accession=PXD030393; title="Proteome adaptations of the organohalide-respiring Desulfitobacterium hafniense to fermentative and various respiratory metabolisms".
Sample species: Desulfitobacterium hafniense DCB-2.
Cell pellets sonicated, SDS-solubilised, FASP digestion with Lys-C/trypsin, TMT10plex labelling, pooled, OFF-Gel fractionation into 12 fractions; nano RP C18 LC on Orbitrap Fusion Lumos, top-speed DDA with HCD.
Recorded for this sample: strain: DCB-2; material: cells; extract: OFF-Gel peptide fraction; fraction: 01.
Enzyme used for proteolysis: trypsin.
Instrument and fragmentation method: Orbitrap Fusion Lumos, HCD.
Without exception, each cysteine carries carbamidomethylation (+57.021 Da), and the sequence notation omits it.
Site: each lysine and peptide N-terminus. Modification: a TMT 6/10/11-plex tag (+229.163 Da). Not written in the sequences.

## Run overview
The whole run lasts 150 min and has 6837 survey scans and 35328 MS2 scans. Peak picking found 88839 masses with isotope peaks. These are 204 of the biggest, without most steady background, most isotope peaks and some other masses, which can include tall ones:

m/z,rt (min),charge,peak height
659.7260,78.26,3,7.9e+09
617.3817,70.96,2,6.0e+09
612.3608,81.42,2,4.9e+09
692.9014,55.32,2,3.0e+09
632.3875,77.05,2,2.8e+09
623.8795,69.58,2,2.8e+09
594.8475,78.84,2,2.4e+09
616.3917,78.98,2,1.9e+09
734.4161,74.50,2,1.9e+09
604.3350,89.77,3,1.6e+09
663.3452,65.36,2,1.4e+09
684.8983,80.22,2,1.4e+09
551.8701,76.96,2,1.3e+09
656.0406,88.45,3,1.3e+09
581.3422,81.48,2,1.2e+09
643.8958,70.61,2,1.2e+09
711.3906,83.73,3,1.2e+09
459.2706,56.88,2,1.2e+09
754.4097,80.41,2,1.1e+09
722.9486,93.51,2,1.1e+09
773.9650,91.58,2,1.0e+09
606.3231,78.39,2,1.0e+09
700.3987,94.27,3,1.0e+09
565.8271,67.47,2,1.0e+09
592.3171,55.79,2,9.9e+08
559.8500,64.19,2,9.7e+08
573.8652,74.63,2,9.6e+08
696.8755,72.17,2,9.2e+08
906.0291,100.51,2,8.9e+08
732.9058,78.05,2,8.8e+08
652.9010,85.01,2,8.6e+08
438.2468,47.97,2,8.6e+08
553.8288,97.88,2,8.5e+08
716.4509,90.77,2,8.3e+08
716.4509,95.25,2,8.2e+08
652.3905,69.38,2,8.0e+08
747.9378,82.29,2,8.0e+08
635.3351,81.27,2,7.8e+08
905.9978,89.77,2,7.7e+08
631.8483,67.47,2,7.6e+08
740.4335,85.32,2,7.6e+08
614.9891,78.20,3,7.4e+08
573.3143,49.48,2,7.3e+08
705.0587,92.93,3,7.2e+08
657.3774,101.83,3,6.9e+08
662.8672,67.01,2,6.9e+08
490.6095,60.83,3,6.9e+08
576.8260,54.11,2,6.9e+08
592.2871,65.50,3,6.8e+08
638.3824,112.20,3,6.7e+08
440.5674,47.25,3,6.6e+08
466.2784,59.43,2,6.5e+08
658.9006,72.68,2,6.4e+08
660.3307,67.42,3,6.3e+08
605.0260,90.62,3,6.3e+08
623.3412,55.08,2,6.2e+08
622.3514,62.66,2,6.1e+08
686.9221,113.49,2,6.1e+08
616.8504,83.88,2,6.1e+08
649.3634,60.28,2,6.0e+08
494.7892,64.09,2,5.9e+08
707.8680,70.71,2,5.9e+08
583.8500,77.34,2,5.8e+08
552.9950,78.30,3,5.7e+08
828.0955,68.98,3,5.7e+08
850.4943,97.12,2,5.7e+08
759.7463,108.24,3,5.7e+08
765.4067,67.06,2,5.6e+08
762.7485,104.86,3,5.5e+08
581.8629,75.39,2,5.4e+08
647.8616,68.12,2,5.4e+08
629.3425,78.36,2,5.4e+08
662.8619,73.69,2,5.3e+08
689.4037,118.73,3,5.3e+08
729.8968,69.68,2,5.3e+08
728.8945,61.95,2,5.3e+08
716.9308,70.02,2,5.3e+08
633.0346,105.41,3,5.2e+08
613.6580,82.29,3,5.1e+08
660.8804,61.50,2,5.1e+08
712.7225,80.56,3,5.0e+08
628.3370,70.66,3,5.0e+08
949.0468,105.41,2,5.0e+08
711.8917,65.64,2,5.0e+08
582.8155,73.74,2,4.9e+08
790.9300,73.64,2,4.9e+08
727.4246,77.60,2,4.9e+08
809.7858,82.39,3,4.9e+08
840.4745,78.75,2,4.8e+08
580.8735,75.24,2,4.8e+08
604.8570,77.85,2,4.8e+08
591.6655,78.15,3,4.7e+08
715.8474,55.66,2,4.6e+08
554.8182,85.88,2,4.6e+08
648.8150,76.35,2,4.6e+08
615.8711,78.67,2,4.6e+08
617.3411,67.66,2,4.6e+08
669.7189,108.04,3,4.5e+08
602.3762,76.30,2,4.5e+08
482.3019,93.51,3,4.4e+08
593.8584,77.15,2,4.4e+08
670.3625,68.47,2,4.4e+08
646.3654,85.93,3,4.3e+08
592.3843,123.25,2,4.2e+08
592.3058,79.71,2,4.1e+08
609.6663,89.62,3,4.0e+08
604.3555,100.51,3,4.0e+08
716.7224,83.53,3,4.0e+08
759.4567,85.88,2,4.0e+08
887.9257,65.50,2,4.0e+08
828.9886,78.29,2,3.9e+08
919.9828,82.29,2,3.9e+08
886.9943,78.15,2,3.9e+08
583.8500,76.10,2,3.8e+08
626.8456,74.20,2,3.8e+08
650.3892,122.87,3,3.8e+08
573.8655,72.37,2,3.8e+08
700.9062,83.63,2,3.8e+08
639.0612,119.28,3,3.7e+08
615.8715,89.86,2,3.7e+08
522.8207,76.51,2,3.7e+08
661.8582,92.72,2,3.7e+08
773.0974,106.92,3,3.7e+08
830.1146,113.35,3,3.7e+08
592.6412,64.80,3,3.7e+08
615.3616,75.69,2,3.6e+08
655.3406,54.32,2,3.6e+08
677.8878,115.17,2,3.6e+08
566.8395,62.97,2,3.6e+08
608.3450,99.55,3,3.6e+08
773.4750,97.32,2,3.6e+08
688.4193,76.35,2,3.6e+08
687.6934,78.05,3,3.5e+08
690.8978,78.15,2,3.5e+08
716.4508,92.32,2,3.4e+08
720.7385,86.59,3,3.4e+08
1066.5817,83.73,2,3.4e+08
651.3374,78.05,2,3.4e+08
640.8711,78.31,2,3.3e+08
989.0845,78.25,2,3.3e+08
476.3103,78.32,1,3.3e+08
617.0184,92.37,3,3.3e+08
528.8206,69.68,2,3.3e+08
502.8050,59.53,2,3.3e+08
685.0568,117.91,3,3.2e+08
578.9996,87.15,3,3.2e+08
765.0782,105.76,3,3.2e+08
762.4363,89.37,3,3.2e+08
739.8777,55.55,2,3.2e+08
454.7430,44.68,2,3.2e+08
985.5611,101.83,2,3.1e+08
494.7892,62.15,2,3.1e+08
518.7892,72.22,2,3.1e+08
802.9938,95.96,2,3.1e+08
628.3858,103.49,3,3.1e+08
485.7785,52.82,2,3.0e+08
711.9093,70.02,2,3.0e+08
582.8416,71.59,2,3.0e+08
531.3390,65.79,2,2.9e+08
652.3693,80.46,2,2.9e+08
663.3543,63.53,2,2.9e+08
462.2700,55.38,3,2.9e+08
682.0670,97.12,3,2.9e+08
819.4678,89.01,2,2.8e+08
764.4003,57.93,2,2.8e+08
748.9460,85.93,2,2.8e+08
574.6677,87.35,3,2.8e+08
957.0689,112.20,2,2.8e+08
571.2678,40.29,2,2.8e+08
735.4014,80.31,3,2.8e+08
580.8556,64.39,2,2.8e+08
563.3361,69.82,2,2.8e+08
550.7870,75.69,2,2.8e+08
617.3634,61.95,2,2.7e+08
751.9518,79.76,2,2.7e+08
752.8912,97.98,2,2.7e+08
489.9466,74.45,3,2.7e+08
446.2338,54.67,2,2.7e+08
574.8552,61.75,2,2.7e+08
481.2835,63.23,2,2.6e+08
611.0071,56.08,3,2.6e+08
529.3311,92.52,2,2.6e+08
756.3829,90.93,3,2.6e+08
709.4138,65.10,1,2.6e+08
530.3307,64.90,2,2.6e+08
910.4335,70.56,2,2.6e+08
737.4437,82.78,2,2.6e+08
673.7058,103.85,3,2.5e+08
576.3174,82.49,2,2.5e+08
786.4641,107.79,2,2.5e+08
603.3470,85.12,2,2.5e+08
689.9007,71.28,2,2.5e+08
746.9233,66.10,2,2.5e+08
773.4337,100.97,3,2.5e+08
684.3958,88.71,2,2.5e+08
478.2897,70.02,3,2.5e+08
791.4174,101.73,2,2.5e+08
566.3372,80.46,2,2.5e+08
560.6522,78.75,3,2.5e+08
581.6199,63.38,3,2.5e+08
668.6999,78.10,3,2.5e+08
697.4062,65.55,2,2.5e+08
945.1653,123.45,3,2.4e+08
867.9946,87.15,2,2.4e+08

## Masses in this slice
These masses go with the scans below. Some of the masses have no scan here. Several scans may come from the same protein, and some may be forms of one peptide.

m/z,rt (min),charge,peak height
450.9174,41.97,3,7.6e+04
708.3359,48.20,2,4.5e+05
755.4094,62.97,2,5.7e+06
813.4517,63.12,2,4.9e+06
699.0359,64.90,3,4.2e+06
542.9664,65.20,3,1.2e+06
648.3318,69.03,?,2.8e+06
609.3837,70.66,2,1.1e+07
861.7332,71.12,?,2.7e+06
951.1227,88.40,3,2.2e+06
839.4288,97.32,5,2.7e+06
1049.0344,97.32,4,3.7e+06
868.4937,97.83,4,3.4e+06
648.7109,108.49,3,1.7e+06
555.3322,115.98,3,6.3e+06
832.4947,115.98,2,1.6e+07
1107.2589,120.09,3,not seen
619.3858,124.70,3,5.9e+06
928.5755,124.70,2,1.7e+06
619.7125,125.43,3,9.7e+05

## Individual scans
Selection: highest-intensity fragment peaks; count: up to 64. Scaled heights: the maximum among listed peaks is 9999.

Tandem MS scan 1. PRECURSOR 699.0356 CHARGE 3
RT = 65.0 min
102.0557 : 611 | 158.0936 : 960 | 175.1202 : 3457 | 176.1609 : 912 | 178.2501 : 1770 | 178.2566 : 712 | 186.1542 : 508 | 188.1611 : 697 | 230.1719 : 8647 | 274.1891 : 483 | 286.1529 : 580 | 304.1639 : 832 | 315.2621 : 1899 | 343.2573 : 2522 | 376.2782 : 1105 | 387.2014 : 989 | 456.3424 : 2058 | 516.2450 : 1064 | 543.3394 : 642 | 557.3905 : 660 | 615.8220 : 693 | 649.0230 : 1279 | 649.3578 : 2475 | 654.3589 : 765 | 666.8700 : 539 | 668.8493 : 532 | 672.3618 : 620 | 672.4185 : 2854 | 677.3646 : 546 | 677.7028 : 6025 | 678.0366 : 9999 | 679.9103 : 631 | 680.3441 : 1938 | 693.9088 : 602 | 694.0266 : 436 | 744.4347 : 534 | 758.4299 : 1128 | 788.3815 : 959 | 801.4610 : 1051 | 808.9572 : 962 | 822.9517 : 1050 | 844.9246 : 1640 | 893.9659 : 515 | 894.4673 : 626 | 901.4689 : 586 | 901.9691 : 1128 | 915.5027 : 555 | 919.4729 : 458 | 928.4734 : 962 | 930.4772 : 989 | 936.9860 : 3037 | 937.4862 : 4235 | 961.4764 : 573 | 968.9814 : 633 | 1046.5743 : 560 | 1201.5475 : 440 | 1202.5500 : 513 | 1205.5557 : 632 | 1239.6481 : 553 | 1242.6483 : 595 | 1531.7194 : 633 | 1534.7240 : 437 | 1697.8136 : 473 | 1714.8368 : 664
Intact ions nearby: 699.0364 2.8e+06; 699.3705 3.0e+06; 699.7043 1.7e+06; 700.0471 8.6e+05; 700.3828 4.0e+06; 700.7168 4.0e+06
Labelled peaks: y(1) +R (175.1202); y(2) +E (304.1639); b(1) +I (343.2573); b(2) +L (456.3424); b(3) +T (557.3905); b(4) +D (672.4185); b(5) +E (801.4610); b(6) +N (915.5027); b(8) 2+ +NK (693.9088); b(9) 2+ +E (758.4299); b(10) 2+ +E (822.9517); y(1)-NH3 (158.0936); y(2)-H2O (286.1529); y(3)-CH4SO (387.2014); y(4)-CH4SO (516.2450); a(1) (315.2621); precursor-CH4SO 3+ (677.7028); Imm-E (102.0557); cleaved tag (230.1719); precursor-CH4SO 3+ M+1 (678.0366)
Sequence: ILTDENNKEEM[Oxidation]ER
Reliability: 99%
Other candidates: none close

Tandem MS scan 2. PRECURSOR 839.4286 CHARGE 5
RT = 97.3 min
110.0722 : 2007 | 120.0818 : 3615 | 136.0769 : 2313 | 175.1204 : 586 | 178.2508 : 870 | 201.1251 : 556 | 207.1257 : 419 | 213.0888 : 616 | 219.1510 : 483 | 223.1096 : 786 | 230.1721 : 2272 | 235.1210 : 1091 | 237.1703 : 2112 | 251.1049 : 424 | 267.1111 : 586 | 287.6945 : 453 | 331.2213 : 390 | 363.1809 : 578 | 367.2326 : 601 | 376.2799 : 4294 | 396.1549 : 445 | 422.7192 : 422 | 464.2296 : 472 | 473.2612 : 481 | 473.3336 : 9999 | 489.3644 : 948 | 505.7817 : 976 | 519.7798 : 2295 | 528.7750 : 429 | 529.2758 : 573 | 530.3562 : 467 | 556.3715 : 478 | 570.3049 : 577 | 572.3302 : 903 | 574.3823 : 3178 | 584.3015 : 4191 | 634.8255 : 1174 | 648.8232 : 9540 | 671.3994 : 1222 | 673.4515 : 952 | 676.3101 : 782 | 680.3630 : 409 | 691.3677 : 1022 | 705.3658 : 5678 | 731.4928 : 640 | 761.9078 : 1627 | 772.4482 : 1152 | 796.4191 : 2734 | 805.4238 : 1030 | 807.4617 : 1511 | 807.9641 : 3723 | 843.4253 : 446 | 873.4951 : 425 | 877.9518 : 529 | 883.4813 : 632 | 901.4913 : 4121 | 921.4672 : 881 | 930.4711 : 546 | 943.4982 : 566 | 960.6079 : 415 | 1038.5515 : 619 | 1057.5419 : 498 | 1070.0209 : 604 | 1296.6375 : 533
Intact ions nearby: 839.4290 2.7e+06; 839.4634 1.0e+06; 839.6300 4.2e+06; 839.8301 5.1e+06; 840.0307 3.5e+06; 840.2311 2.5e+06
Labelled peaks: y(1) +K (376.2799); y(2) +P (473.3336); y(2) 2+ (237.1703); y(3) +T (574.3823); y(3) 2+ (287.6945); y(4) +V (673.4515); b(2) +EN (473.2612); b(3) +V (572.3302); b(4) +V (671.3994); b(5) +T (772.4482); b(6) +E (901.4913); b(7) +H (1038.5515); b(7) 2+ (519.7798); b(8) 2+ +E (584.3015); b(9) +E (1296.6375); b(9) 2+ (648.8232); b(10) 2+ +L (705.3658); b(11) 2+ +L (761.9078); b(12) 2+ +S (805.4238); b(14) 2+ +YS (930.4711); y(3)-H2O (556.3715); b(6)-H2O (883.4813); b(12)-H2O 2+ (796.4191); b(13)-H2O 2+ (877.9518); b(14)-H2O 2+ (921.4672); a(1) (331.2213); a(6) (873.4951); internal VT (201.1251); internal PH-CO (207.1257); internal PD (213.0888); internal SY-CO (223.1096); internal PH (235.1210); internal SY (251.1049); internal EH (267.1111); internal PHQ (363.1809); internal EHE (396.1549); internal PHQT (464.2296); internal PHQTPD (676.3101); Imm-H (110.0722); Imm-F (120.0818); Imm-Y (136.0769); cleaved tag (230.1721)
Sequence: ENVVTEHEELLSYSYDATAAM[Oxidation]PHQTPDVFVTPK
Reliability: 99%
Other candidates: none close

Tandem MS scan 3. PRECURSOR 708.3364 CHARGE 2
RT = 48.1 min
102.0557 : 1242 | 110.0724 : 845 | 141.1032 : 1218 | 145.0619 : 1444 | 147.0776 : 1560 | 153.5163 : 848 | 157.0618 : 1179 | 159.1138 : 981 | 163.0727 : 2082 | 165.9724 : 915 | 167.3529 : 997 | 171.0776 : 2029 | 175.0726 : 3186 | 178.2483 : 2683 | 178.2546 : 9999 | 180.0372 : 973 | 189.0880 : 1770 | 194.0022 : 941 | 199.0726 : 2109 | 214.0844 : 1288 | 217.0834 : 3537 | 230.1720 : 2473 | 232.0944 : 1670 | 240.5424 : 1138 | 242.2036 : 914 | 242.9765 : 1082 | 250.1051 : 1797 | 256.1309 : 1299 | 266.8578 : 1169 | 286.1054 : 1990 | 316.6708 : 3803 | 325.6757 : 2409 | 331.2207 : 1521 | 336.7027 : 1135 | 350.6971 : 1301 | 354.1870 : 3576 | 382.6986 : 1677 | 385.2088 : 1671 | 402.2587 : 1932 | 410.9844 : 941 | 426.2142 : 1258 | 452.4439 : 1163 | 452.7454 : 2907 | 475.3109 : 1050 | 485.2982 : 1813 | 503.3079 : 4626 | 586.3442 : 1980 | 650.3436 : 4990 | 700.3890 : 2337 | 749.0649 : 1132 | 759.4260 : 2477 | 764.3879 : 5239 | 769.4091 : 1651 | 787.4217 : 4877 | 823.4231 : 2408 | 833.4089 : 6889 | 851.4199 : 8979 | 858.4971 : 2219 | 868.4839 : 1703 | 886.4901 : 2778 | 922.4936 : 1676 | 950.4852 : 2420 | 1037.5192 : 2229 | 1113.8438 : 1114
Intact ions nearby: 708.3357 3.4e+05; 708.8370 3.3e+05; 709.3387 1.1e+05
Labelled peaks: y(2) +SG (163.0727); y(3) +S (250.1051); b(1) +T (331.2207); b(2) +A (402.2587); b(3) +T (503.3079); b(4) +M[Oxidation] (650.3436); b(6) +GG (764.3879); b(7) +S (851.4199); b(8) +V (950.4852); b(9) +S (1037.5192); y(2)-H2O (145.0619); y(3)-H2O (232.0944); b(3)-H2O (485.2982); b(4)-CH4SO (586.3442); b(6)-CH4SO (700.3890); b(7)-CH4SO (787.4217); b(7)-H2O (833.4089); b(8)-CH4SO (886.4901); a(3) (475.3109); a(7) (823.4231); a(8) (922.4936); Imm-E (102.0557); cleaved tag (230.1720)
Sequence: TATM[Oxidation]GGSVSESSG
Reliability: 99%
Other candidates: none close

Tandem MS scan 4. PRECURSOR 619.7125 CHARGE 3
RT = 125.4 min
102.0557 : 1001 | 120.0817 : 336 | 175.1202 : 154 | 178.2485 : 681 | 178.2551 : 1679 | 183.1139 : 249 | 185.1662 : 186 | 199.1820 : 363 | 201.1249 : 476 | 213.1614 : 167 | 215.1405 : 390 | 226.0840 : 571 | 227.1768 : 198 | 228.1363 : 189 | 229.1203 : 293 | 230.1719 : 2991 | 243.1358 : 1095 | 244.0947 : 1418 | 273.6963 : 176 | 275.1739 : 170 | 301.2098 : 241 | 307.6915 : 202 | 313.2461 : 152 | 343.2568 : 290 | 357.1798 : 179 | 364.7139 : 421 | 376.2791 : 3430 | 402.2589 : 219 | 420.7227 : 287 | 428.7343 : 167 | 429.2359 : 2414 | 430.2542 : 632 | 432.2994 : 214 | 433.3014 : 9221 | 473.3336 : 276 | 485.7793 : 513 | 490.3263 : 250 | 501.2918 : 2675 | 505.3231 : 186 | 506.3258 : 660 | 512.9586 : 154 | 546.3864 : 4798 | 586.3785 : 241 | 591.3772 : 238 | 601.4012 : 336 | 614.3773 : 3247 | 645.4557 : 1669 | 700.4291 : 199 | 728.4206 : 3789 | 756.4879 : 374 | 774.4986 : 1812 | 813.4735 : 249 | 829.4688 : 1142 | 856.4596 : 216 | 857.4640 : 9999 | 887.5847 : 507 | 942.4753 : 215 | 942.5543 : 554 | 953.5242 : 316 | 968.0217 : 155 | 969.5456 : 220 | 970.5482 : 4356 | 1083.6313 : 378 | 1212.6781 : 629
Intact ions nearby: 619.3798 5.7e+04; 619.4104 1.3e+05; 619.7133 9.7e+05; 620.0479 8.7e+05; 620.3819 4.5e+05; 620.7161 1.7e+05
Labelled peaks: y(1) +K (376.2791); y(2) +G (433.3014); y(3) +L (546.3864); y(3) 2+ (273.6963); y(4) +V (645.4557); y(5) +Q[Deamidated] (774.4986); y(6) +I (887.5847); b(1) +A (301.2098); b(2) +E (430.2542); b(3) +A (501.2918); b(4) +L (614.3773); b(5) +N (728.4206); b(6) +E (857.4640); b(7) +L (970.5482); b(8) +I (1083.6313); b(9) +Q[Deamidated] (1212.6781); b(7)-NH3 (953.5242); a(2) (402.2589); a(4) (586.3785); a(5) (700.4291); a(6) (829.4688); a(7) (942.5543); internal VL-CO (185.1662); internal LI-CO (199.1820); internal Q[Deamidated]V-CO (201.1249); internal VL (213.1614); internal EL-CO (215.1405); internal NE-H2O (226.0840); internal LI (227.1768); internal LN (228.1363); internal Q[Deamidated]V (229.1203); internal EL (243.1358); internal NE (244.0947); internal LNE (357.1798); Imm-E (102.0557); cleaved tag (230.1719)
Sequence: AEALNELIQ[Deamidated]VLGK
Reliability: 99%
Other candidates: none close

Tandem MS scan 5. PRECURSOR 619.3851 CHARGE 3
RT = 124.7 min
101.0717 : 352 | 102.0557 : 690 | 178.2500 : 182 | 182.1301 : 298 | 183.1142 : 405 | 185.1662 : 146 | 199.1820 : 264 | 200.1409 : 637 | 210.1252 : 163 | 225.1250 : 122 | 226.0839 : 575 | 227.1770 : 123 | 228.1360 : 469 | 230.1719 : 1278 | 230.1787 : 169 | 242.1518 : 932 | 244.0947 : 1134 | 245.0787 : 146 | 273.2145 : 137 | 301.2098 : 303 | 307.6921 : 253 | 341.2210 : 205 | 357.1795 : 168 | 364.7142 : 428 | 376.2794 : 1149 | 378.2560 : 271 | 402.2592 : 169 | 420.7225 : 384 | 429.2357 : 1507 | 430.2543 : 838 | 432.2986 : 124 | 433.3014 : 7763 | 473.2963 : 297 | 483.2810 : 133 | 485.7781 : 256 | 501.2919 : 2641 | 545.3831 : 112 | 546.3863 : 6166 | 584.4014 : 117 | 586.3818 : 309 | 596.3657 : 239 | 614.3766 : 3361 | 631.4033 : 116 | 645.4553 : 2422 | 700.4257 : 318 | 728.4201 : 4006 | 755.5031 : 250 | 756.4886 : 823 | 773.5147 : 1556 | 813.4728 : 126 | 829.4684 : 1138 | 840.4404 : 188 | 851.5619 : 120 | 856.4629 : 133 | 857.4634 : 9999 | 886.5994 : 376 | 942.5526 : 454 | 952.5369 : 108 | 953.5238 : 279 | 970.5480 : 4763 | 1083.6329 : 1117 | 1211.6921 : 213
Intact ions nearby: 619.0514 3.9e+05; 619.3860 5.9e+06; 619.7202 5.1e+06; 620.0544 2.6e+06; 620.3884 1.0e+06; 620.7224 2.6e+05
Against scan 4, the neutral mass is about 0.98 Da lighter. Recurring here: that scan's b(5), b(6), b(7), b(8), y(1), y(2), y(3) and y(4). Shifted by that mass: scan 4's b(9) to 1211.6921, y(5) to 773.5147, y(6) to 886.5994.
Labelled peaks: y(1) +K (376.2794); y(2) +G (433.3014); y(3) +L (546.3863); y(4) +V (645.4553); y(5) +Q (773.5147); y(6) +I (886.5994); b(1) +A (301.2098); b(2) +E (430.2543); b(3) +A (501.2919); b(4) +L (614.3766); b(5) +N (728.4201); b(6) +E (857.4634); b(7) +L (970.5480); b(8) +I (1083.6329); b(9) +Q (1211.6921); y(5)-NH3 (756.4886); b(3)-H2O (483.2810); b(4)-H2O (596.3657); b(6)-NH3 (840.4404); b(7)-H2O (952.5369); b(7)-NH3 (953.5238); a(1) (273.2145); a(2) (402.2592); a(3) (473.2963); a(4) (586.3818); a(5) (700.4257); a(6) (829.4684); a(7) (942.5526); internal LI-CO (199.1820); internal LN-CO (200.1409); internal NE-H2O (226.0839); internal LI (227.1770); internal LN (228.1360); internal IQ (242.1518); internal NE (244.0947); internal IQV (341.2210); internal LNE (357.1795); Imm-Q (101.0717); Imm-E (102.0557); cleaved tag (230.1719)
Sequence: AEALNELIQVLGK
Reliability: 99%
Other candidates: none close

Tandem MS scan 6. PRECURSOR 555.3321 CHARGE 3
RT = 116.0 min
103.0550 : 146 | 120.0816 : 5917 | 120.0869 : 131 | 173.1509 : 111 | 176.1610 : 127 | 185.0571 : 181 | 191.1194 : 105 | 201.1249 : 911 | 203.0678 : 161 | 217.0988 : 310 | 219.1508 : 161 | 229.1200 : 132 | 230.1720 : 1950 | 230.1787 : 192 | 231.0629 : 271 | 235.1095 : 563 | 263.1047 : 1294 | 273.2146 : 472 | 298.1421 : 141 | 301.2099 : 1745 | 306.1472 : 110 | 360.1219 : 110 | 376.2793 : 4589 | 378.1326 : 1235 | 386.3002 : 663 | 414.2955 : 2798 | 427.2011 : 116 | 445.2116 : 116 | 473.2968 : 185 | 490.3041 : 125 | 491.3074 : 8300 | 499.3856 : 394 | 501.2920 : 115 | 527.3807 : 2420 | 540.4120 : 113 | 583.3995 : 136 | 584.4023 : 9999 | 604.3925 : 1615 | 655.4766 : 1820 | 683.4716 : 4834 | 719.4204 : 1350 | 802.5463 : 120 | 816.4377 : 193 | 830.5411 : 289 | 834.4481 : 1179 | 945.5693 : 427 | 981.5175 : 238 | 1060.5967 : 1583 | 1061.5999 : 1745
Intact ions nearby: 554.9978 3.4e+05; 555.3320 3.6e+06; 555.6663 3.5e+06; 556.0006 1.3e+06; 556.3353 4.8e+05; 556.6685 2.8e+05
Labelled peaks: y(1) +K (376.2793); y(2) +D (491.3074); y(3) +I (604.3925); y(4) +D (719.4204); y(5) +D (834.4481); y(6) +F (981.5175); b(1) +A (301.2099); b(2) +L (414.2955); b(3) +L (527.3807); b(4) +G (584.4023); b(5) +V (683.4716); b(6) +F (830.5411); b(7) +D (945.5693); b(8) +D (1060.5967); y(2)-H2O (473.2968); y(5)-H2O (816.4377); a(1) (273.2146); a(2) (386.3002); a(3) (499.3856); a(5) (655.4766); a(6) (802.5463); internal DI-CO (201.1249); internal DD-CO (203.0678); internal DI (229.1200); internal DD (231.0629); internal FD-CO (235.1095); internal FD (263.1047); internal FDD (378.1326); Imm-F (120.0816); cleaved tag (230.1720); b(8) M+1 (1061.5999)
Sequence: ALLGVFDDIDK
Reliability: 99%
Other candidates: none close

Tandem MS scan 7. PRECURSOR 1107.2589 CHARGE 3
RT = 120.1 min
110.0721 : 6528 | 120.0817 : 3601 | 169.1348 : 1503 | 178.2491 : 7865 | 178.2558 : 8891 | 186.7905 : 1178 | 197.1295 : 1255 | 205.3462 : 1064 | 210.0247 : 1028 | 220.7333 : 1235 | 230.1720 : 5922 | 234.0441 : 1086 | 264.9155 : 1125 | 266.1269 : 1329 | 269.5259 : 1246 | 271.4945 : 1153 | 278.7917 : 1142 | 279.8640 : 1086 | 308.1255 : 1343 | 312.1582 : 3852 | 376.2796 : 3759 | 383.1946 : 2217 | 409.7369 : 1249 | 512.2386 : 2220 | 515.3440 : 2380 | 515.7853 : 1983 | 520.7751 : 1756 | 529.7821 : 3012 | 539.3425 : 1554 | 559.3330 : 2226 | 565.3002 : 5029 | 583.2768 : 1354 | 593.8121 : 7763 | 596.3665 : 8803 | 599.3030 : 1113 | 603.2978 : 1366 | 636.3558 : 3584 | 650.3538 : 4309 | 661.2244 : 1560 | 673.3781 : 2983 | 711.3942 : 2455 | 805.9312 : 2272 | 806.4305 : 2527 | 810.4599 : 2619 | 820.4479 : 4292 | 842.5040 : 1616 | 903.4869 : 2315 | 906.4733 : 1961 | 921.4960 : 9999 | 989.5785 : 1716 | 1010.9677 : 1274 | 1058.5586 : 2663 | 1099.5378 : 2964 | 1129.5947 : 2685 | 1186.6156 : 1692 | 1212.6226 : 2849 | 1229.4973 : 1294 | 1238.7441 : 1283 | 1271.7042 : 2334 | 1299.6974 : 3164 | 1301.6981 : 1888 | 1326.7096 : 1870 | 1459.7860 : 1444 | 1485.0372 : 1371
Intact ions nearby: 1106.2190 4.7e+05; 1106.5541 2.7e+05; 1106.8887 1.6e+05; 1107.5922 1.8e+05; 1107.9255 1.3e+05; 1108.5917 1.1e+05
Labelled peaks: y(1) +K (376.2796); y(2) +Y (539.3425); y(3) +G (596.3665); y(4) +D (711.3942); y(5) +V (810.4599); y(7) +CE (1099.5378); y(8) +L (1212.6226); b(3) +TVE (559.3330); b(4) +N (673.3781); b(5) +F (820.4479); b(6) +T (921.4960); b(7) +H (1058.5586); b(7) 2+ (529.7821); b(8) +A (1129.5947); b(8) 2+ (565.3002); b(9) +G (1186.6156); b(9) 2+ (593.8121); b(10) +L (1299.6974); b(10) 2+ (650.3538); b(13) 2+ +PVD (805.9312); b(6)-H2O (903.4869); b(7)-H2O 2+ (520.7751); a(10) (1271.7042); internal PV-CO (169.1348); internal PV (197.1295); internal HAG (266.1269); internal PVD (312.1582); internal PVDA (383.1946); internal PVDAE (512.2386); internal PVDAEA (583.2768); Imm-H (110.0721); Imm-F (120.0817); cleaved tag (230.1720); b(13) 2+ M+1 (806.4305)
Sequence: TVENFTHAGLPVDAEAILLCEVDGYK
Reliability: 99%
Other candidates: none close

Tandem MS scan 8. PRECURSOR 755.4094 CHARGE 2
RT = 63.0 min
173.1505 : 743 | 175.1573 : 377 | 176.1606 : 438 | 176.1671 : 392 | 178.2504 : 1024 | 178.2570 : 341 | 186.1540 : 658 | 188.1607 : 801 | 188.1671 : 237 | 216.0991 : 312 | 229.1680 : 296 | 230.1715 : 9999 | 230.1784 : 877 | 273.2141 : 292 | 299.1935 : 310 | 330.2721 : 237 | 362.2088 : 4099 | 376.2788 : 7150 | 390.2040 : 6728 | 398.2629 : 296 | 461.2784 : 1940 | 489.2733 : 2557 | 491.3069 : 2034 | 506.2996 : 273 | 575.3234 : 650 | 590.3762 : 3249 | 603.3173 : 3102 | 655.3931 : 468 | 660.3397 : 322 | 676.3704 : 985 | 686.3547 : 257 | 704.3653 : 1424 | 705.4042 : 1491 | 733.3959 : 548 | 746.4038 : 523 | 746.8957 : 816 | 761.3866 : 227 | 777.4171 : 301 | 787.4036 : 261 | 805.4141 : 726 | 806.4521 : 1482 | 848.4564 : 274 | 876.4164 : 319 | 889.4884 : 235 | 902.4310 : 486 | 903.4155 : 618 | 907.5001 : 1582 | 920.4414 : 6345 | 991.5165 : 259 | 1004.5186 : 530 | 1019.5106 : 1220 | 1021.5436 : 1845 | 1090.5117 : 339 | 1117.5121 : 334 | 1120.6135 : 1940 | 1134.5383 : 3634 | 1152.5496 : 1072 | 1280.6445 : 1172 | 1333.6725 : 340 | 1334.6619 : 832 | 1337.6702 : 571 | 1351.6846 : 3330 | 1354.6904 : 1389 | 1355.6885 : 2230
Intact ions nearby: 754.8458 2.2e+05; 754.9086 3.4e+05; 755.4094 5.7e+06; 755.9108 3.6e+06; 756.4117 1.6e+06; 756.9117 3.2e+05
Labelled peaks: y(1) +K (376.2788); y(2) +D (491.3069); y(3) +V (590.3762); b(5) (920.4414); b(6) +V (1019.5106); b(7) +D (1134.5383); b(5)-H2O (902.4310); b(5)-NH3 (903.4155); b(7)-NH3 (1117.5121); a(6) (991.5165); precursor-H2O 2+ (746.4038); precursor-NH3 2+ (746.8957); cleaved tag (230.1715)
Sequence: EEM[Oxidation]ERVDK
Reliability: 25%
Other candidates: none close

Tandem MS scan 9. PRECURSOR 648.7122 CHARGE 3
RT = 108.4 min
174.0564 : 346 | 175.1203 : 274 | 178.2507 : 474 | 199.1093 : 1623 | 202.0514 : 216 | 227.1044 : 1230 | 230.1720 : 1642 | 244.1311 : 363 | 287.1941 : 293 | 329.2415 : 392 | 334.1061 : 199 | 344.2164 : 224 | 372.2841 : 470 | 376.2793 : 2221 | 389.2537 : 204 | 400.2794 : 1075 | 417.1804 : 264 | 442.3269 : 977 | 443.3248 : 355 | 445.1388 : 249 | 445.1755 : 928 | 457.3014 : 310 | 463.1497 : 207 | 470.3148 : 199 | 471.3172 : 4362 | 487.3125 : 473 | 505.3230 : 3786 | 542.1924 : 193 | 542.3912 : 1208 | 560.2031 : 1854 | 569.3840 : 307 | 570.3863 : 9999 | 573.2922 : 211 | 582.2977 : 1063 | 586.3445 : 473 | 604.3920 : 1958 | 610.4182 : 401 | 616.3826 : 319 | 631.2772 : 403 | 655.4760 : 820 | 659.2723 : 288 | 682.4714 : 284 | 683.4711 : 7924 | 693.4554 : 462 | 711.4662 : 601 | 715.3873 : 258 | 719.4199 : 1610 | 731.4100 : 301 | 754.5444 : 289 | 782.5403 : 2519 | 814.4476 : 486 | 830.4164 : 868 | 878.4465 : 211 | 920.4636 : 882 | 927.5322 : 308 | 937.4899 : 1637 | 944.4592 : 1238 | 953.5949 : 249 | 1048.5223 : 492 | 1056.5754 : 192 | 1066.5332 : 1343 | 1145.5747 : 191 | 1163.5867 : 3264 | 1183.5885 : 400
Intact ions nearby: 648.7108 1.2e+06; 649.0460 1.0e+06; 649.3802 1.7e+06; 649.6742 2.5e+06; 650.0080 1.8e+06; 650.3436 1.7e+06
Labelled peaks: y(1) +R (175.1203); y(3) +TI (389.2537); y(5) +NI (616.3826); y(6) +D (731.4100); y(7) +M[Oxidation] (878.4465); b(1) +V (329.2415); b(2) +I (442.3269); b(4) +PA (610.4182); b(5) +T (711.4662); b(7) +LE (953.5949); y(7)-CH4SO (814.4476); y(8)-CH4SO (927.5322); y(9)-CH4SO (1056.5754); b(5)-H2O (693.4554); a(5) (683.4711); cleaved tag (230.1720)
Sequence: VIPATLEIM[Oxidation]DNITIR
Reliability: 90%
Other candidates: none close

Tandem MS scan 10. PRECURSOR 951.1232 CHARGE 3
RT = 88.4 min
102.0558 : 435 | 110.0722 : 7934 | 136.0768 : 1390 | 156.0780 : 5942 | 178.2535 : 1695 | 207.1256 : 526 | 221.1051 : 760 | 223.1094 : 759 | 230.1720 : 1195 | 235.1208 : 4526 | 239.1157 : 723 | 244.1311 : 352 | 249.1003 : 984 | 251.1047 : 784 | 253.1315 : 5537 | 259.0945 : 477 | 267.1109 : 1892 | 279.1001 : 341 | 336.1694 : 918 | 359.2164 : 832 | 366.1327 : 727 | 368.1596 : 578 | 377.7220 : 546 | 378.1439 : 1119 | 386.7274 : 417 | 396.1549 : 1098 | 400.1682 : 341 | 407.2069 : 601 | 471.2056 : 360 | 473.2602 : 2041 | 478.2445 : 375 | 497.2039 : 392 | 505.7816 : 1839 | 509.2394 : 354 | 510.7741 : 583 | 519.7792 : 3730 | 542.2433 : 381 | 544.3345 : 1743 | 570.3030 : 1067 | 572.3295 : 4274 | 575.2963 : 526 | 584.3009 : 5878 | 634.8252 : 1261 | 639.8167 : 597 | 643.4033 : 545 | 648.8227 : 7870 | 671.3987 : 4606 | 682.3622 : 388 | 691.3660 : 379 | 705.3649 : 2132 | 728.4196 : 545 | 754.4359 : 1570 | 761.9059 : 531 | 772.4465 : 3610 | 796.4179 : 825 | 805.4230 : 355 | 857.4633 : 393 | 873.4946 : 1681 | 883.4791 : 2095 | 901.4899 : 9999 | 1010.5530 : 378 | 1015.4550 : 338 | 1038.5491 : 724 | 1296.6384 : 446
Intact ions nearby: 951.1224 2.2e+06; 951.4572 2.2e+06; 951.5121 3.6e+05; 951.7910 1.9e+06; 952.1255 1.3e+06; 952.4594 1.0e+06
Against scan 2, this peptide measures about 1341.76 Da lighter. The peaks in common include that scan's b(7), b(7) 2+, b(8) 2+, b(9), b(9) 2+, b(10) 2+, b(11) 2+ and b(12) 2+.
Labelled peaks: y(1) +H (156.0780); y(2) +P (253.1315); y(3) +M[Oxidation] (400.1682); y(4) +A (471.2056); y(5) +A (542.2433); b(1) +E (359.2164); b(2) +N (473.2602); b(3) +V (572.3295); b(4) +V (671.3987); b(5) +T (772.4465); b(6) +E (901.4899); b(7) +H (1038.5491); b(7) 2+ (519.7792); b(8) 2+ +E (584.3009); b(9) +E (1296.6384); b(9) 2+ (648.8227); b(10) 2+ +L (705.3649); b(11) 2+ +L (761.9059); b(12) 2+ +S (805.4230); y(2)-H2O (235.1208); y(3)-CH4SO (336.1694); y(4)-CH4SO (407.2069); y(5)-CH4SO (478.2445); y(10)-CH4SO (1015.4550); b(5)-H2O (754.4359); b(6)-H2O (883.4791); b(7)-H2O 2+ (510.7741); b(8)-H2O 2+ (575.2963); b(9)-H2O 2+ (639.8167); b(12)-H2O 2+ (796.4179); a(3) (544.3345); a(4) (643.4033); a(6) (873.4946); a(7) (1010.5530); internal SY-CO (223.1094); internal EH-CO (239.1157); internal ATA (244.1311); internal EH-H2O (249.1003); internal SY (251.1047); internal EE (259.0945); internal EH (267.1109); internal YD (279.1001); internal SYD (366.1327); internal TEH (368.1596); internal EHE-H2O (378.1439); internal EHE (396.1549); internal TEHE (497.2039); internal HEEL (509.2394); Imm-E (102.0558); Imm-H (110.0722); Imm-Y (136.0768); cleaved tag (230.1720)
Sequence: ENVVTEHEELLSYSYDATAAM[Oxidation]PH
Reliability: 99%
Other candidates: none close

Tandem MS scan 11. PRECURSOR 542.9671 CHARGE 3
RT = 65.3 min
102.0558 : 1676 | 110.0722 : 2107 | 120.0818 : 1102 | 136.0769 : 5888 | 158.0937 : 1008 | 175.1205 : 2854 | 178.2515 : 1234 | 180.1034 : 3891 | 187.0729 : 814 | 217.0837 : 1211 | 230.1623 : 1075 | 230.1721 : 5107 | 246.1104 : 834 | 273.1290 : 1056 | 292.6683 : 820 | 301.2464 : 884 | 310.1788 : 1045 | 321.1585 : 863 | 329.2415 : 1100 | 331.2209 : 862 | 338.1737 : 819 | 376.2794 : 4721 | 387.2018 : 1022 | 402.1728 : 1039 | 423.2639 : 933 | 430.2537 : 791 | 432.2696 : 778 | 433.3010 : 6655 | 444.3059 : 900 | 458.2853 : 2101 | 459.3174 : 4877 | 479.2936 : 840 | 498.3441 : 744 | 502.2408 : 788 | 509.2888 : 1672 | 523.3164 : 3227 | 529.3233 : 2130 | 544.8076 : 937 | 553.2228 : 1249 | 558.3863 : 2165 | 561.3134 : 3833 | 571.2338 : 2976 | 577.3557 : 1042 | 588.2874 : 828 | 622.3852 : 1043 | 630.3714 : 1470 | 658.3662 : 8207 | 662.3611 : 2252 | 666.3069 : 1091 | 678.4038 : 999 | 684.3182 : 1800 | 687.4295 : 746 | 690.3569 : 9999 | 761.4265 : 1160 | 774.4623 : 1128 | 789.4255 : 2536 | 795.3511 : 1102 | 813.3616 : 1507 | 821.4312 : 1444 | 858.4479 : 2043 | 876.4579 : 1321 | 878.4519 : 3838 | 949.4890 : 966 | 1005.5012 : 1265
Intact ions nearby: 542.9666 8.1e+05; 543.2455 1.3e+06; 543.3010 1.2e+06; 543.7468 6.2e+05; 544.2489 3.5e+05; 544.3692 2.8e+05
Labelled peaks: y(1) +K (376.2794); y(2) +M[Oxidation] (523.3164); y(3) +V (622.3852); b(1) +T (331.2209); b(2) +T (432.2696); b(3) +E (561.3134); b(4) +Q[Deamidated] (690.3569); b(5) +V (789.4255); b(6) +S (876.4579); b(7) +E (1005.5012); y(2)-CH4SO (459.3174); y(3)-CH4SO (558.3863); y(4)-CH4SO (687.4295); y(5)-CH4SO (774.4623); y(5)-NH3 (821.4312); b(6)-H2O (858.4479); a(4) (662.3611); a(5) (761.4265); Imm-E (102.0558); cleaved tag (230.1721)
Sequence: TTEQ[Deamidated]VSEVM[Oxidation]K
Reliability: 99%
Other candidates: none close

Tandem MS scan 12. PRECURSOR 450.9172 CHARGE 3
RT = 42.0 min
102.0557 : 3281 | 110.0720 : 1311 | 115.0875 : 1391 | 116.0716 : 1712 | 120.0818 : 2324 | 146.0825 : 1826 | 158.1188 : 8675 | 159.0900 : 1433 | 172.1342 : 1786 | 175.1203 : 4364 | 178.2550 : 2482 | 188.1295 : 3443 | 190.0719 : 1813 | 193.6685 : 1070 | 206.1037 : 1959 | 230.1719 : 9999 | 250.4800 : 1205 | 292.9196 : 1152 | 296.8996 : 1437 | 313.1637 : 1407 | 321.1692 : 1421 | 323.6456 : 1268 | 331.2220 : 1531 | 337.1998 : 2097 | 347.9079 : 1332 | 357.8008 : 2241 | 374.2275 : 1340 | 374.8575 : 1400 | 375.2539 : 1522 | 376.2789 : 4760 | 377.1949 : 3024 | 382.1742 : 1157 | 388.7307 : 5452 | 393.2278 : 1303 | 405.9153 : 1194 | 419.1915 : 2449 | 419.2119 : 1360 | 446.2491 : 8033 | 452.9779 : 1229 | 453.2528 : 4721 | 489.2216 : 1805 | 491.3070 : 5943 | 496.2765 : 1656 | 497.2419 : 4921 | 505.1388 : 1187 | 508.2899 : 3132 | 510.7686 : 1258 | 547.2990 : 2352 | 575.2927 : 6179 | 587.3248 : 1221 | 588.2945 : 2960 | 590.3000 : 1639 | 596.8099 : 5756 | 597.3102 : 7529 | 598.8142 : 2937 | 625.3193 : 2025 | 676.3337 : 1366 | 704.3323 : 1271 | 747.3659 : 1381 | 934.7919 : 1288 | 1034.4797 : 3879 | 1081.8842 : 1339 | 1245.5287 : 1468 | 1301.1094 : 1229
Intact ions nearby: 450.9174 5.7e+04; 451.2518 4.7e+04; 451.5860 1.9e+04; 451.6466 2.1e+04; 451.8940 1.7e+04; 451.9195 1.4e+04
Labelled peaks: y(1) +K (376.2789); y(2) +D (491.3070); y(4) 2+ +ER (388.7307); y(5) 2+ +E (453.2528); y(6) 2+ +D (510.7686); b(1) +T (331.2220); b(2) +D (446.2491); b(3) +E (575.2927); b(4) +E (704.3323); a(3) (547.2990); Imm-E (102.0557); cleaved tag (230.1719)
Sequence: TDEERDK
Reliability: 99%
Other candidates: none close

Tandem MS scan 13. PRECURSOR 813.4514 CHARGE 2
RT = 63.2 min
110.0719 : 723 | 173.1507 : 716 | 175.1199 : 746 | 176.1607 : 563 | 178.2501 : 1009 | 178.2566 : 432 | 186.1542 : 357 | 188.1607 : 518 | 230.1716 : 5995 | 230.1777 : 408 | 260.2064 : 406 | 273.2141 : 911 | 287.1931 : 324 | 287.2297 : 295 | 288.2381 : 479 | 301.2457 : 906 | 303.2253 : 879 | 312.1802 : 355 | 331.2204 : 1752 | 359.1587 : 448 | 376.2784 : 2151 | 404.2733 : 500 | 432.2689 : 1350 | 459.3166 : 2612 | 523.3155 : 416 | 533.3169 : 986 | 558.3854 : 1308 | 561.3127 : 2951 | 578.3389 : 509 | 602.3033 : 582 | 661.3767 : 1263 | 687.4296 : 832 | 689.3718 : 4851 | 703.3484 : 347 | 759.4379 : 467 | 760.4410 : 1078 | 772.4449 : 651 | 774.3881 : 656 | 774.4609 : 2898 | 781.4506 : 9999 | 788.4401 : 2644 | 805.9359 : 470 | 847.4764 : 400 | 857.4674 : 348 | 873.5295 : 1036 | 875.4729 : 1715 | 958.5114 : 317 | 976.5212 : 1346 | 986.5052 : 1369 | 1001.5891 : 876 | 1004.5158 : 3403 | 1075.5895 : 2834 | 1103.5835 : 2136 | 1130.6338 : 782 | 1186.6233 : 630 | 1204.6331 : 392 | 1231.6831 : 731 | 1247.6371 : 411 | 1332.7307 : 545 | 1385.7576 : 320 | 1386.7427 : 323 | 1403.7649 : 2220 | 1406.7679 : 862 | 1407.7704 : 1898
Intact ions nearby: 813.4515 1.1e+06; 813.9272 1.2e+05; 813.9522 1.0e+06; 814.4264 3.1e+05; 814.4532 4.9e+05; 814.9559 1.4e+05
Relative to scan 11, this peptide measures about 0.99 Da lighter. Recurring here: scan 11's b(1), b(2), b(3), y(1) and y(2). Shifted by that mass: that scan's b(4) to 689.3718, b(5) to 788.4401, b(6) to 875.4729, b(7) to 1004.5158.
Labelled peaks: y(1) +K (376.2784); y(2) +M[Oxidation] (523.3155); b(1) +T (331.2204); b(2) +T (432.2689); b(3) +E (561.3127); b(4) +Q (689.3718); b(5) +V (788.4401); b(6) +S (875.4729); b(7) +E (1004.5158); b(8) +V (1103.5835); y(2)-CH4SO (459.3166); y(3)-CH4SO (558.3854); y(4)-CH4SO (687.4296); y(5)-CH4SO (774.4609); y(6)-CH4SO (873.5295); y(7)-CH4SO (1001.5891); y(8)-CH4SO (1130.6338); y(9)-CH4SO (1231.6831); b(6)-H2O (857.4674); b(7)-H2O (986.5052); b(9)-CH4SO (1186.6233); a(1) (303.2253); a(2) (404.2733); a(3) (533.3169); a(4) (661.3767); a(5) (760.4410); a(6) (847.4764); a(7) (976.5212); a(8) (1075.5895); precursor-CH4SO 2+ (781.4506); internal TEQ (359.1587); cleaved tag (230.1716)
Sequence: TTEQVSEVM[Oxidation]K
Reliability: 99%
Other candidates: none close

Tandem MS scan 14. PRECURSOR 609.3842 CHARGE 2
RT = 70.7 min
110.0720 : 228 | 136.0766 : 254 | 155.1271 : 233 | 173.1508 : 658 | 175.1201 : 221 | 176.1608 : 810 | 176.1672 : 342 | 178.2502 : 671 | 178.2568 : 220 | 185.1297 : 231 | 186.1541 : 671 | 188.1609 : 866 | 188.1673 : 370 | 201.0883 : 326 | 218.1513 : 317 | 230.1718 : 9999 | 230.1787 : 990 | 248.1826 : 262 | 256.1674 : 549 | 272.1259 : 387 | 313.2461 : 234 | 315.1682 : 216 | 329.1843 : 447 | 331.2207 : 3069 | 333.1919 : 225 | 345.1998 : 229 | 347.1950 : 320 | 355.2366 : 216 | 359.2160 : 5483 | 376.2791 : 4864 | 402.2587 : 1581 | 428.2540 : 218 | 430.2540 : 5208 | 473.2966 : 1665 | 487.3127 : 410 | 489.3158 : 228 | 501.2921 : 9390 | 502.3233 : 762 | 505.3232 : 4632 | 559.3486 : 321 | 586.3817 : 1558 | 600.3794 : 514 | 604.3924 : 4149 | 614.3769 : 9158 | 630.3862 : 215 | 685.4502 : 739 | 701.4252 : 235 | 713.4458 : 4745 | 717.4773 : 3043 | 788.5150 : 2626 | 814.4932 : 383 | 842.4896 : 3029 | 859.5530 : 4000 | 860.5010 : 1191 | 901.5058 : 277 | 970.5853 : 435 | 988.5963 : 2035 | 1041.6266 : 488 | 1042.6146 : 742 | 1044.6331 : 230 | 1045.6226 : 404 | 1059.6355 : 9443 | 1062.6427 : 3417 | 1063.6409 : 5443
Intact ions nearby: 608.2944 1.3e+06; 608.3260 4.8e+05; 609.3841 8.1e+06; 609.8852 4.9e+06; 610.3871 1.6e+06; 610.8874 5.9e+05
Labelled peaks: y(1) +K (376.2791); y(2) +E (505.3232); y(3) +V (604.3924); y(4) +L (717.4773); y(5) +A (788.5150); y(6) +A (859.5530); b(1) +E (359.2160); b(2) +A (430.2540); b(3) +A (501.2921); b(4) +L (614.3769); b(5) +V (713.4458); b(6) +E (842.4896); y(2)-H2O (487.3127); y(3)-H2O (586.3817); a(1) (331.2207); a(2) (402.2587); a(3) (473.2966); a(5) (685.4502); a(6) (814.4932); precursor-H2O 2+ (600.3794); internal AL (185.1297); internal AAL (256.1674); internal AALV (355.2366); cleaved tag (230.1718)
Sequence: EAALVEK
Reliability: 99%
Other candidates: none close

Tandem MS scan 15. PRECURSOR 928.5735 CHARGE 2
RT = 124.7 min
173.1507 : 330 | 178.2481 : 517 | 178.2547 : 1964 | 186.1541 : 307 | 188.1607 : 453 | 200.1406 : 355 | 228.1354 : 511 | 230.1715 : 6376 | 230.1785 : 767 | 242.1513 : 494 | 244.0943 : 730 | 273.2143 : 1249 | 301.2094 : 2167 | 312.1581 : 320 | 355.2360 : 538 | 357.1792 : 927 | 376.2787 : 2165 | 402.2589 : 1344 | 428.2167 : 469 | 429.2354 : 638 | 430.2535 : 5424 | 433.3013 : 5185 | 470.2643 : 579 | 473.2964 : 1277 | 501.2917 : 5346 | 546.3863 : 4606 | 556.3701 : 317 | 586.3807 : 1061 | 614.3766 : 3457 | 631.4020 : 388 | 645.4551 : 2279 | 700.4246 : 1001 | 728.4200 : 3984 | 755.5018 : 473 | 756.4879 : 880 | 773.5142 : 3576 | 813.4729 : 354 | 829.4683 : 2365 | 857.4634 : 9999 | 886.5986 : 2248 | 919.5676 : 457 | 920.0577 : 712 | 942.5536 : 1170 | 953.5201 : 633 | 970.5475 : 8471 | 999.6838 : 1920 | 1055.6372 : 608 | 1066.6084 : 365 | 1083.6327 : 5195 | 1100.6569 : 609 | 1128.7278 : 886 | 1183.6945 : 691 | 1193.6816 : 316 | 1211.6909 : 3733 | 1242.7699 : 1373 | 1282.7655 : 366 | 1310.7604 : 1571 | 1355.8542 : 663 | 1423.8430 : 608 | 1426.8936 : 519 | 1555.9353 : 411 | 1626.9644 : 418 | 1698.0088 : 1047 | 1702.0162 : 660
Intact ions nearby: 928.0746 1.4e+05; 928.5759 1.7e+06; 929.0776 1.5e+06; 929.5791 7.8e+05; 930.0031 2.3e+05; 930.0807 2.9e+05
The same neutral mass as scan 5, at another charge and at about the same time. The peaks in common include that scan's b(8), b(9), y(1), y(2), y(3), y(4), y(5) and y(6).
Labelled peaks: y(1) +K (376.2787); y(2) +G (433.3013); y(3) +L (546.3863); y(4) +V (645.4551); y(5) +Q (773.5142); y(6) +I (886.5986); y(7) +L (999.6838); y(8) +E (1128.7278); y(9) +N (1242.7699); y(10) +L (1355.8542); y(11) +A (1426.8936); y(12) +E (1555.9353); b(1) +A (301.2094); b(2) +E (430.2535); b(3) +A (501.2917); b(4) +L (614.3766); b(5) +N (728.4200); b(6) +E (857.4634); b(7) +L (970.5475); b(8) +I (1083.6327); b(9) +Q (1211.6909); b(10) +V (1310.7604); b(11) +L (1423.8430); y(5)-NH3 (756.4879); b(7)-NH3 (953.5201); b(8)-NH3 (1066.6084); b(9)-H2O (1193.6816); a(1) (273.2143); a(2) (402.2589); a(3) (473.2964); a(4) (586.3807); a(5) (700.4246); a(6) (829.4683); a(7) (942.5536); a(8) (1055.6372); a(9) (1183.6945); a(10) (1282.7655); precursor-H2O 2+ (919.5676); precursor-NH3 2+ (920.0577); internal LN-CO (200.1406); internal LN (228.1354); internal IQ (242.1513); internal NE (244.0943); internal LIQ (355.2360); internal LNE (357.1792); internal EALN (428.2167); internal LNEL (470.2643); cleaved tag (230.1715)
Sequence: AEALNELIQVLGK
Reliability: 99%
Other candidates: none close

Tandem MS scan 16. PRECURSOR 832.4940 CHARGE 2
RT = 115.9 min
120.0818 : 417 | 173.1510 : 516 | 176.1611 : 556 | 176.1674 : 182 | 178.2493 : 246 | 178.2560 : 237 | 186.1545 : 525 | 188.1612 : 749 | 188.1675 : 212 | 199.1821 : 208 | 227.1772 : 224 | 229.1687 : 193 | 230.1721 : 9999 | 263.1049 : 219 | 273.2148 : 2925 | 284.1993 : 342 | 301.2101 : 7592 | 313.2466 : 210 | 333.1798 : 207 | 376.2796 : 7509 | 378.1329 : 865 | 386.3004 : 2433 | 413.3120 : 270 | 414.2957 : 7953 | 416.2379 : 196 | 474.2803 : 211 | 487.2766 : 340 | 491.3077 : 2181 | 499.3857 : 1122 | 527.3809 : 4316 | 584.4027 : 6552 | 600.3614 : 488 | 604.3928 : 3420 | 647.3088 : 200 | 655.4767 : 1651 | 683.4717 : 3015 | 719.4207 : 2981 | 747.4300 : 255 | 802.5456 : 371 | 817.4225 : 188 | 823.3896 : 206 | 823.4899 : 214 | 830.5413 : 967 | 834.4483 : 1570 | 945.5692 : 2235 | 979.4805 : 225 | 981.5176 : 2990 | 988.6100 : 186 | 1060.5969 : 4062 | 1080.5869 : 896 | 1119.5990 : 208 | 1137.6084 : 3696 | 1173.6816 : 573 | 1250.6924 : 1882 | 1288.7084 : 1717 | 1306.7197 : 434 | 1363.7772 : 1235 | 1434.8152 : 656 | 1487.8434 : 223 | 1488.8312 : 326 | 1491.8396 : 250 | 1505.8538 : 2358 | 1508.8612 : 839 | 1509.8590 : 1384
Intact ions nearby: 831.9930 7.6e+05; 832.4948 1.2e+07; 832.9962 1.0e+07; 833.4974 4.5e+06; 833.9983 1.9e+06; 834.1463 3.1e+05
Same neutral mass as scan 6, in a different charge state and at about the same time. Recurring here: that scan's b(7), b(8), y(1), y(2), y(3), y(4), y(5) and y(6).
Labelled peaks: y(1) +K (376.2796); y(2) +D (491.3077); y(3) +I (604.3928); y(4) +D (719.4207); y(5) +D (834.4483); y(6) +F (981.5176); y(7) +V (1080.5869); y(8) +G (1137.6084); y(9) +L (1250.6924); y(10) +L (1363.7772); b(1) +A (301.2101); b(2) +L (414.2957); b(3) +L (527.3809); b(4) +G (584.4027); b(5) +V (683.4717); b(6) +F (830.5413); b(7) +D (945.5692); b(8) +D (1060.5969); b(9) +I (1173.6816); b(10) +D (1288.7084); y(2)-NH3 (474.2803); y(5)-NH3 (817.4225); y(8)-H2O (1119.5990); a(1) (273.2148); a(2) (386.3004); a(3) (499.3857); a(5) (655.4767); a(6) (802.5456); precursor-H2O 2+ (823.4899); internal LL-CO (199.1821); internal LL (227.1772); internal FD (263.1049); internal LLG (284.1993); internal FDD (378.1329); Imm-F (120.0818); cleaved tag (230.1721)
Sequence: ALLGVFDDIDK
Reliability: 99%
Other candidates: none close

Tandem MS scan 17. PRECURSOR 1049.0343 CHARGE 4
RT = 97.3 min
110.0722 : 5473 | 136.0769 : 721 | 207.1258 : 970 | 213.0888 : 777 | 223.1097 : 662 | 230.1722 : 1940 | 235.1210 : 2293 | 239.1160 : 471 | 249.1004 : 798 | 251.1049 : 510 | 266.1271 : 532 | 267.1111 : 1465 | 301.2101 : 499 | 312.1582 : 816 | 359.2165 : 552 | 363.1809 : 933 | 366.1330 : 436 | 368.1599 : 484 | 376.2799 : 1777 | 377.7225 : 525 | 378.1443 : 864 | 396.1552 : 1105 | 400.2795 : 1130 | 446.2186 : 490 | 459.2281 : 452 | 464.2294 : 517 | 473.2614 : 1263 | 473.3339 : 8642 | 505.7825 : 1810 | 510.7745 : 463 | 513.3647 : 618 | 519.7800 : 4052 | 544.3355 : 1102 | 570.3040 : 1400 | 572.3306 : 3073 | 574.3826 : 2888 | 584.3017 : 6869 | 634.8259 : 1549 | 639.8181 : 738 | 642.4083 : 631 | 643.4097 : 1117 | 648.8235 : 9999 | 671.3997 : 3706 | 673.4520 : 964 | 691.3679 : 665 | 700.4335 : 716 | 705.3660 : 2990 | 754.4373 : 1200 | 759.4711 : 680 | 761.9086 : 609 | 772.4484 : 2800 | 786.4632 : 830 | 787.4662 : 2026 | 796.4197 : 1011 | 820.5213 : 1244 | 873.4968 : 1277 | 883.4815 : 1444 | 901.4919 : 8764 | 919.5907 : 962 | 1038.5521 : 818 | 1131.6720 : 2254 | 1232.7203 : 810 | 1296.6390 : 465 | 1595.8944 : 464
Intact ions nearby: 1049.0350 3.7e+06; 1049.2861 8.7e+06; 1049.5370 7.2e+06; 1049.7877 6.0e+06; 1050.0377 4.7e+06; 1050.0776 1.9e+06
The same neutral mass as scan 2, at another charge and at about the same time. Shared peaks include scan 2's b(9), b(9) 2+, b(10) 2+, b(11) 2+, y(1), y(2), y(3) and y(4).
Labelled peaks: y(1) +K (376.2799); y(2) +P (473.3339); y(3) +T (574.3826); y(4) +V (673.4520); y(5) +F (820.5213); y(6) +V (919.5907); y(8) +PD (1131.6720); y(9) +T (1232.7203); b(1) +E (359.2165); b(2) +N (473.2614); b(3) +V (572.3306); b(4) +V (671.3997); b(5) +T (772.4484); b(6) +E (901.4919); b(7) +H (1038.5521); b(7) 2+ (519.7800); b(8) 2+ +E (584.3017); b(9) +E (1296.6390); b(9) 2+ (648.8235); b(10) 2+ +L (705.3660); b(11) 2+ +L (761.9086); b(5)-H2O (754.4373); b(6)-H2O (883.4815); b(7)-H2O 2+ (510.7745); b(9)-H2O 2+ (639.8181); b(12)-H2O 2+ (796.4197); a(3) (544.3355); a(6) (873.4968); internal PH-CO (207.1258); internal PD (213.0888); internal SY-CO (223.1097); internal PH (235.1210); internal EH-CO (239.1160); internal EH-H2O (249.1004); internal SY (251.1049); internal HQ (266.1271); internal EH (267.1111); internal PDV (312.1582); internal PHQ (363.1809); internal SYD (366.1330); internal TEH (368.1599); internal EHE-H2O (378.1443); internal EHE (396.1552); internal PDVF (459.2281); internal PHQT (464.2294); Imm-H (110.0722); Imm-Y (136.0769); cleaved tag (230.1722)
Sequence: ENVVTEHEELLSYSYDATAAM[Oxidation]PHQTPDVFVTPK
Reliability: 99%
Other candidates: none close

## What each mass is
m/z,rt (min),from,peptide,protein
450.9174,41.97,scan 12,TDEERDK,FAD linked oxidase domain protein (B8FWM1)
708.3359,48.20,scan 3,TATM[Oxidation]GGSVSESSG,FAD linked oxidase domain protein (B8FWM1)
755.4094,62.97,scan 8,EEM[Oxidation]ERVDK (only a guess),"FAD linked oxidase domain protein (B8FWM1), if the peptide is right"
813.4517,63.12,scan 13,TTEQVSEVM[Oxidation]K,FAD linked oxidase domain protein (B8FWM1)
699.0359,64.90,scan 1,ILTDENNKEEM[Oxidation]ER,FAD linked oxidase domain protein (B8FWM1)
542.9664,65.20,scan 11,TTEQ[Deamidated]VSEVM[Oxidation]K,FAD linked oxidase domain protein (B8FWM1)
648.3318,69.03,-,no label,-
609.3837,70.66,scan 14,EAALVEK,FAD linked oxidase domain protein (B8FWM1)
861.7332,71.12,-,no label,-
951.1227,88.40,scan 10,ENVVTEHEELLSYSYDATAAM[Oxidation]PH,FAD linked oxidase domain protein (B8FWM1)
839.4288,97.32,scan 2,ENVVTEHEELLSYSYDATAAM[Oxidation]PHQTPDVFVTPK,FAD linked oxidase domain protein (B8FWM1)
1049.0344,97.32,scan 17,ENVVTEHEELLSYSYDATAAM[Oxidation]PHQTPDVFVTPK,FAD linked oxidase domain protein (B8FWM1)
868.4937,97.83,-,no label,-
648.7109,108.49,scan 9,VIPATLEIM[Oxidation]DNITIR,FAD linked oxidase domain protein (B8FWM1)
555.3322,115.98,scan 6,ALLGVFDDIDK,FAD linked oxidase domain protein (B8FWM1)
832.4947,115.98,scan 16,ALLGVFDDIDK,FAD linked oxidase domain protein (B8FWM1)
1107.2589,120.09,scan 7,TVENFTHAGLPVDAEAILLCEVDGYK,FAD linked oxidase domain protein (B8FWM1)
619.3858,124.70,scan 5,AEALNELIQVLGK,FAD linked oxidase domain protein (B8FWM1)
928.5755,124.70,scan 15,AEALNELIQVLGK,FAD linked oxidase domain protein (B8FWM1)
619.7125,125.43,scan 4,AEALNELIQ[Deamidated]VLGK,FAD linked oxidase domain protein (B8FWM1)

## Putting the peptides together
- Scans 1, 2, 3, 4, 5, 6, 7, 9, 10, 11, 12, 13, 14, 15, 16 and 17: 11 peptides of FAD linked oxidase domain protein (Dhaf_4518, B8FWM1). These scans cover residues 4-59, 139-151, 223-233, 246-286, 292-298, 313-319 and 383-395 of its 462 residues. Scan 8 may belong here too.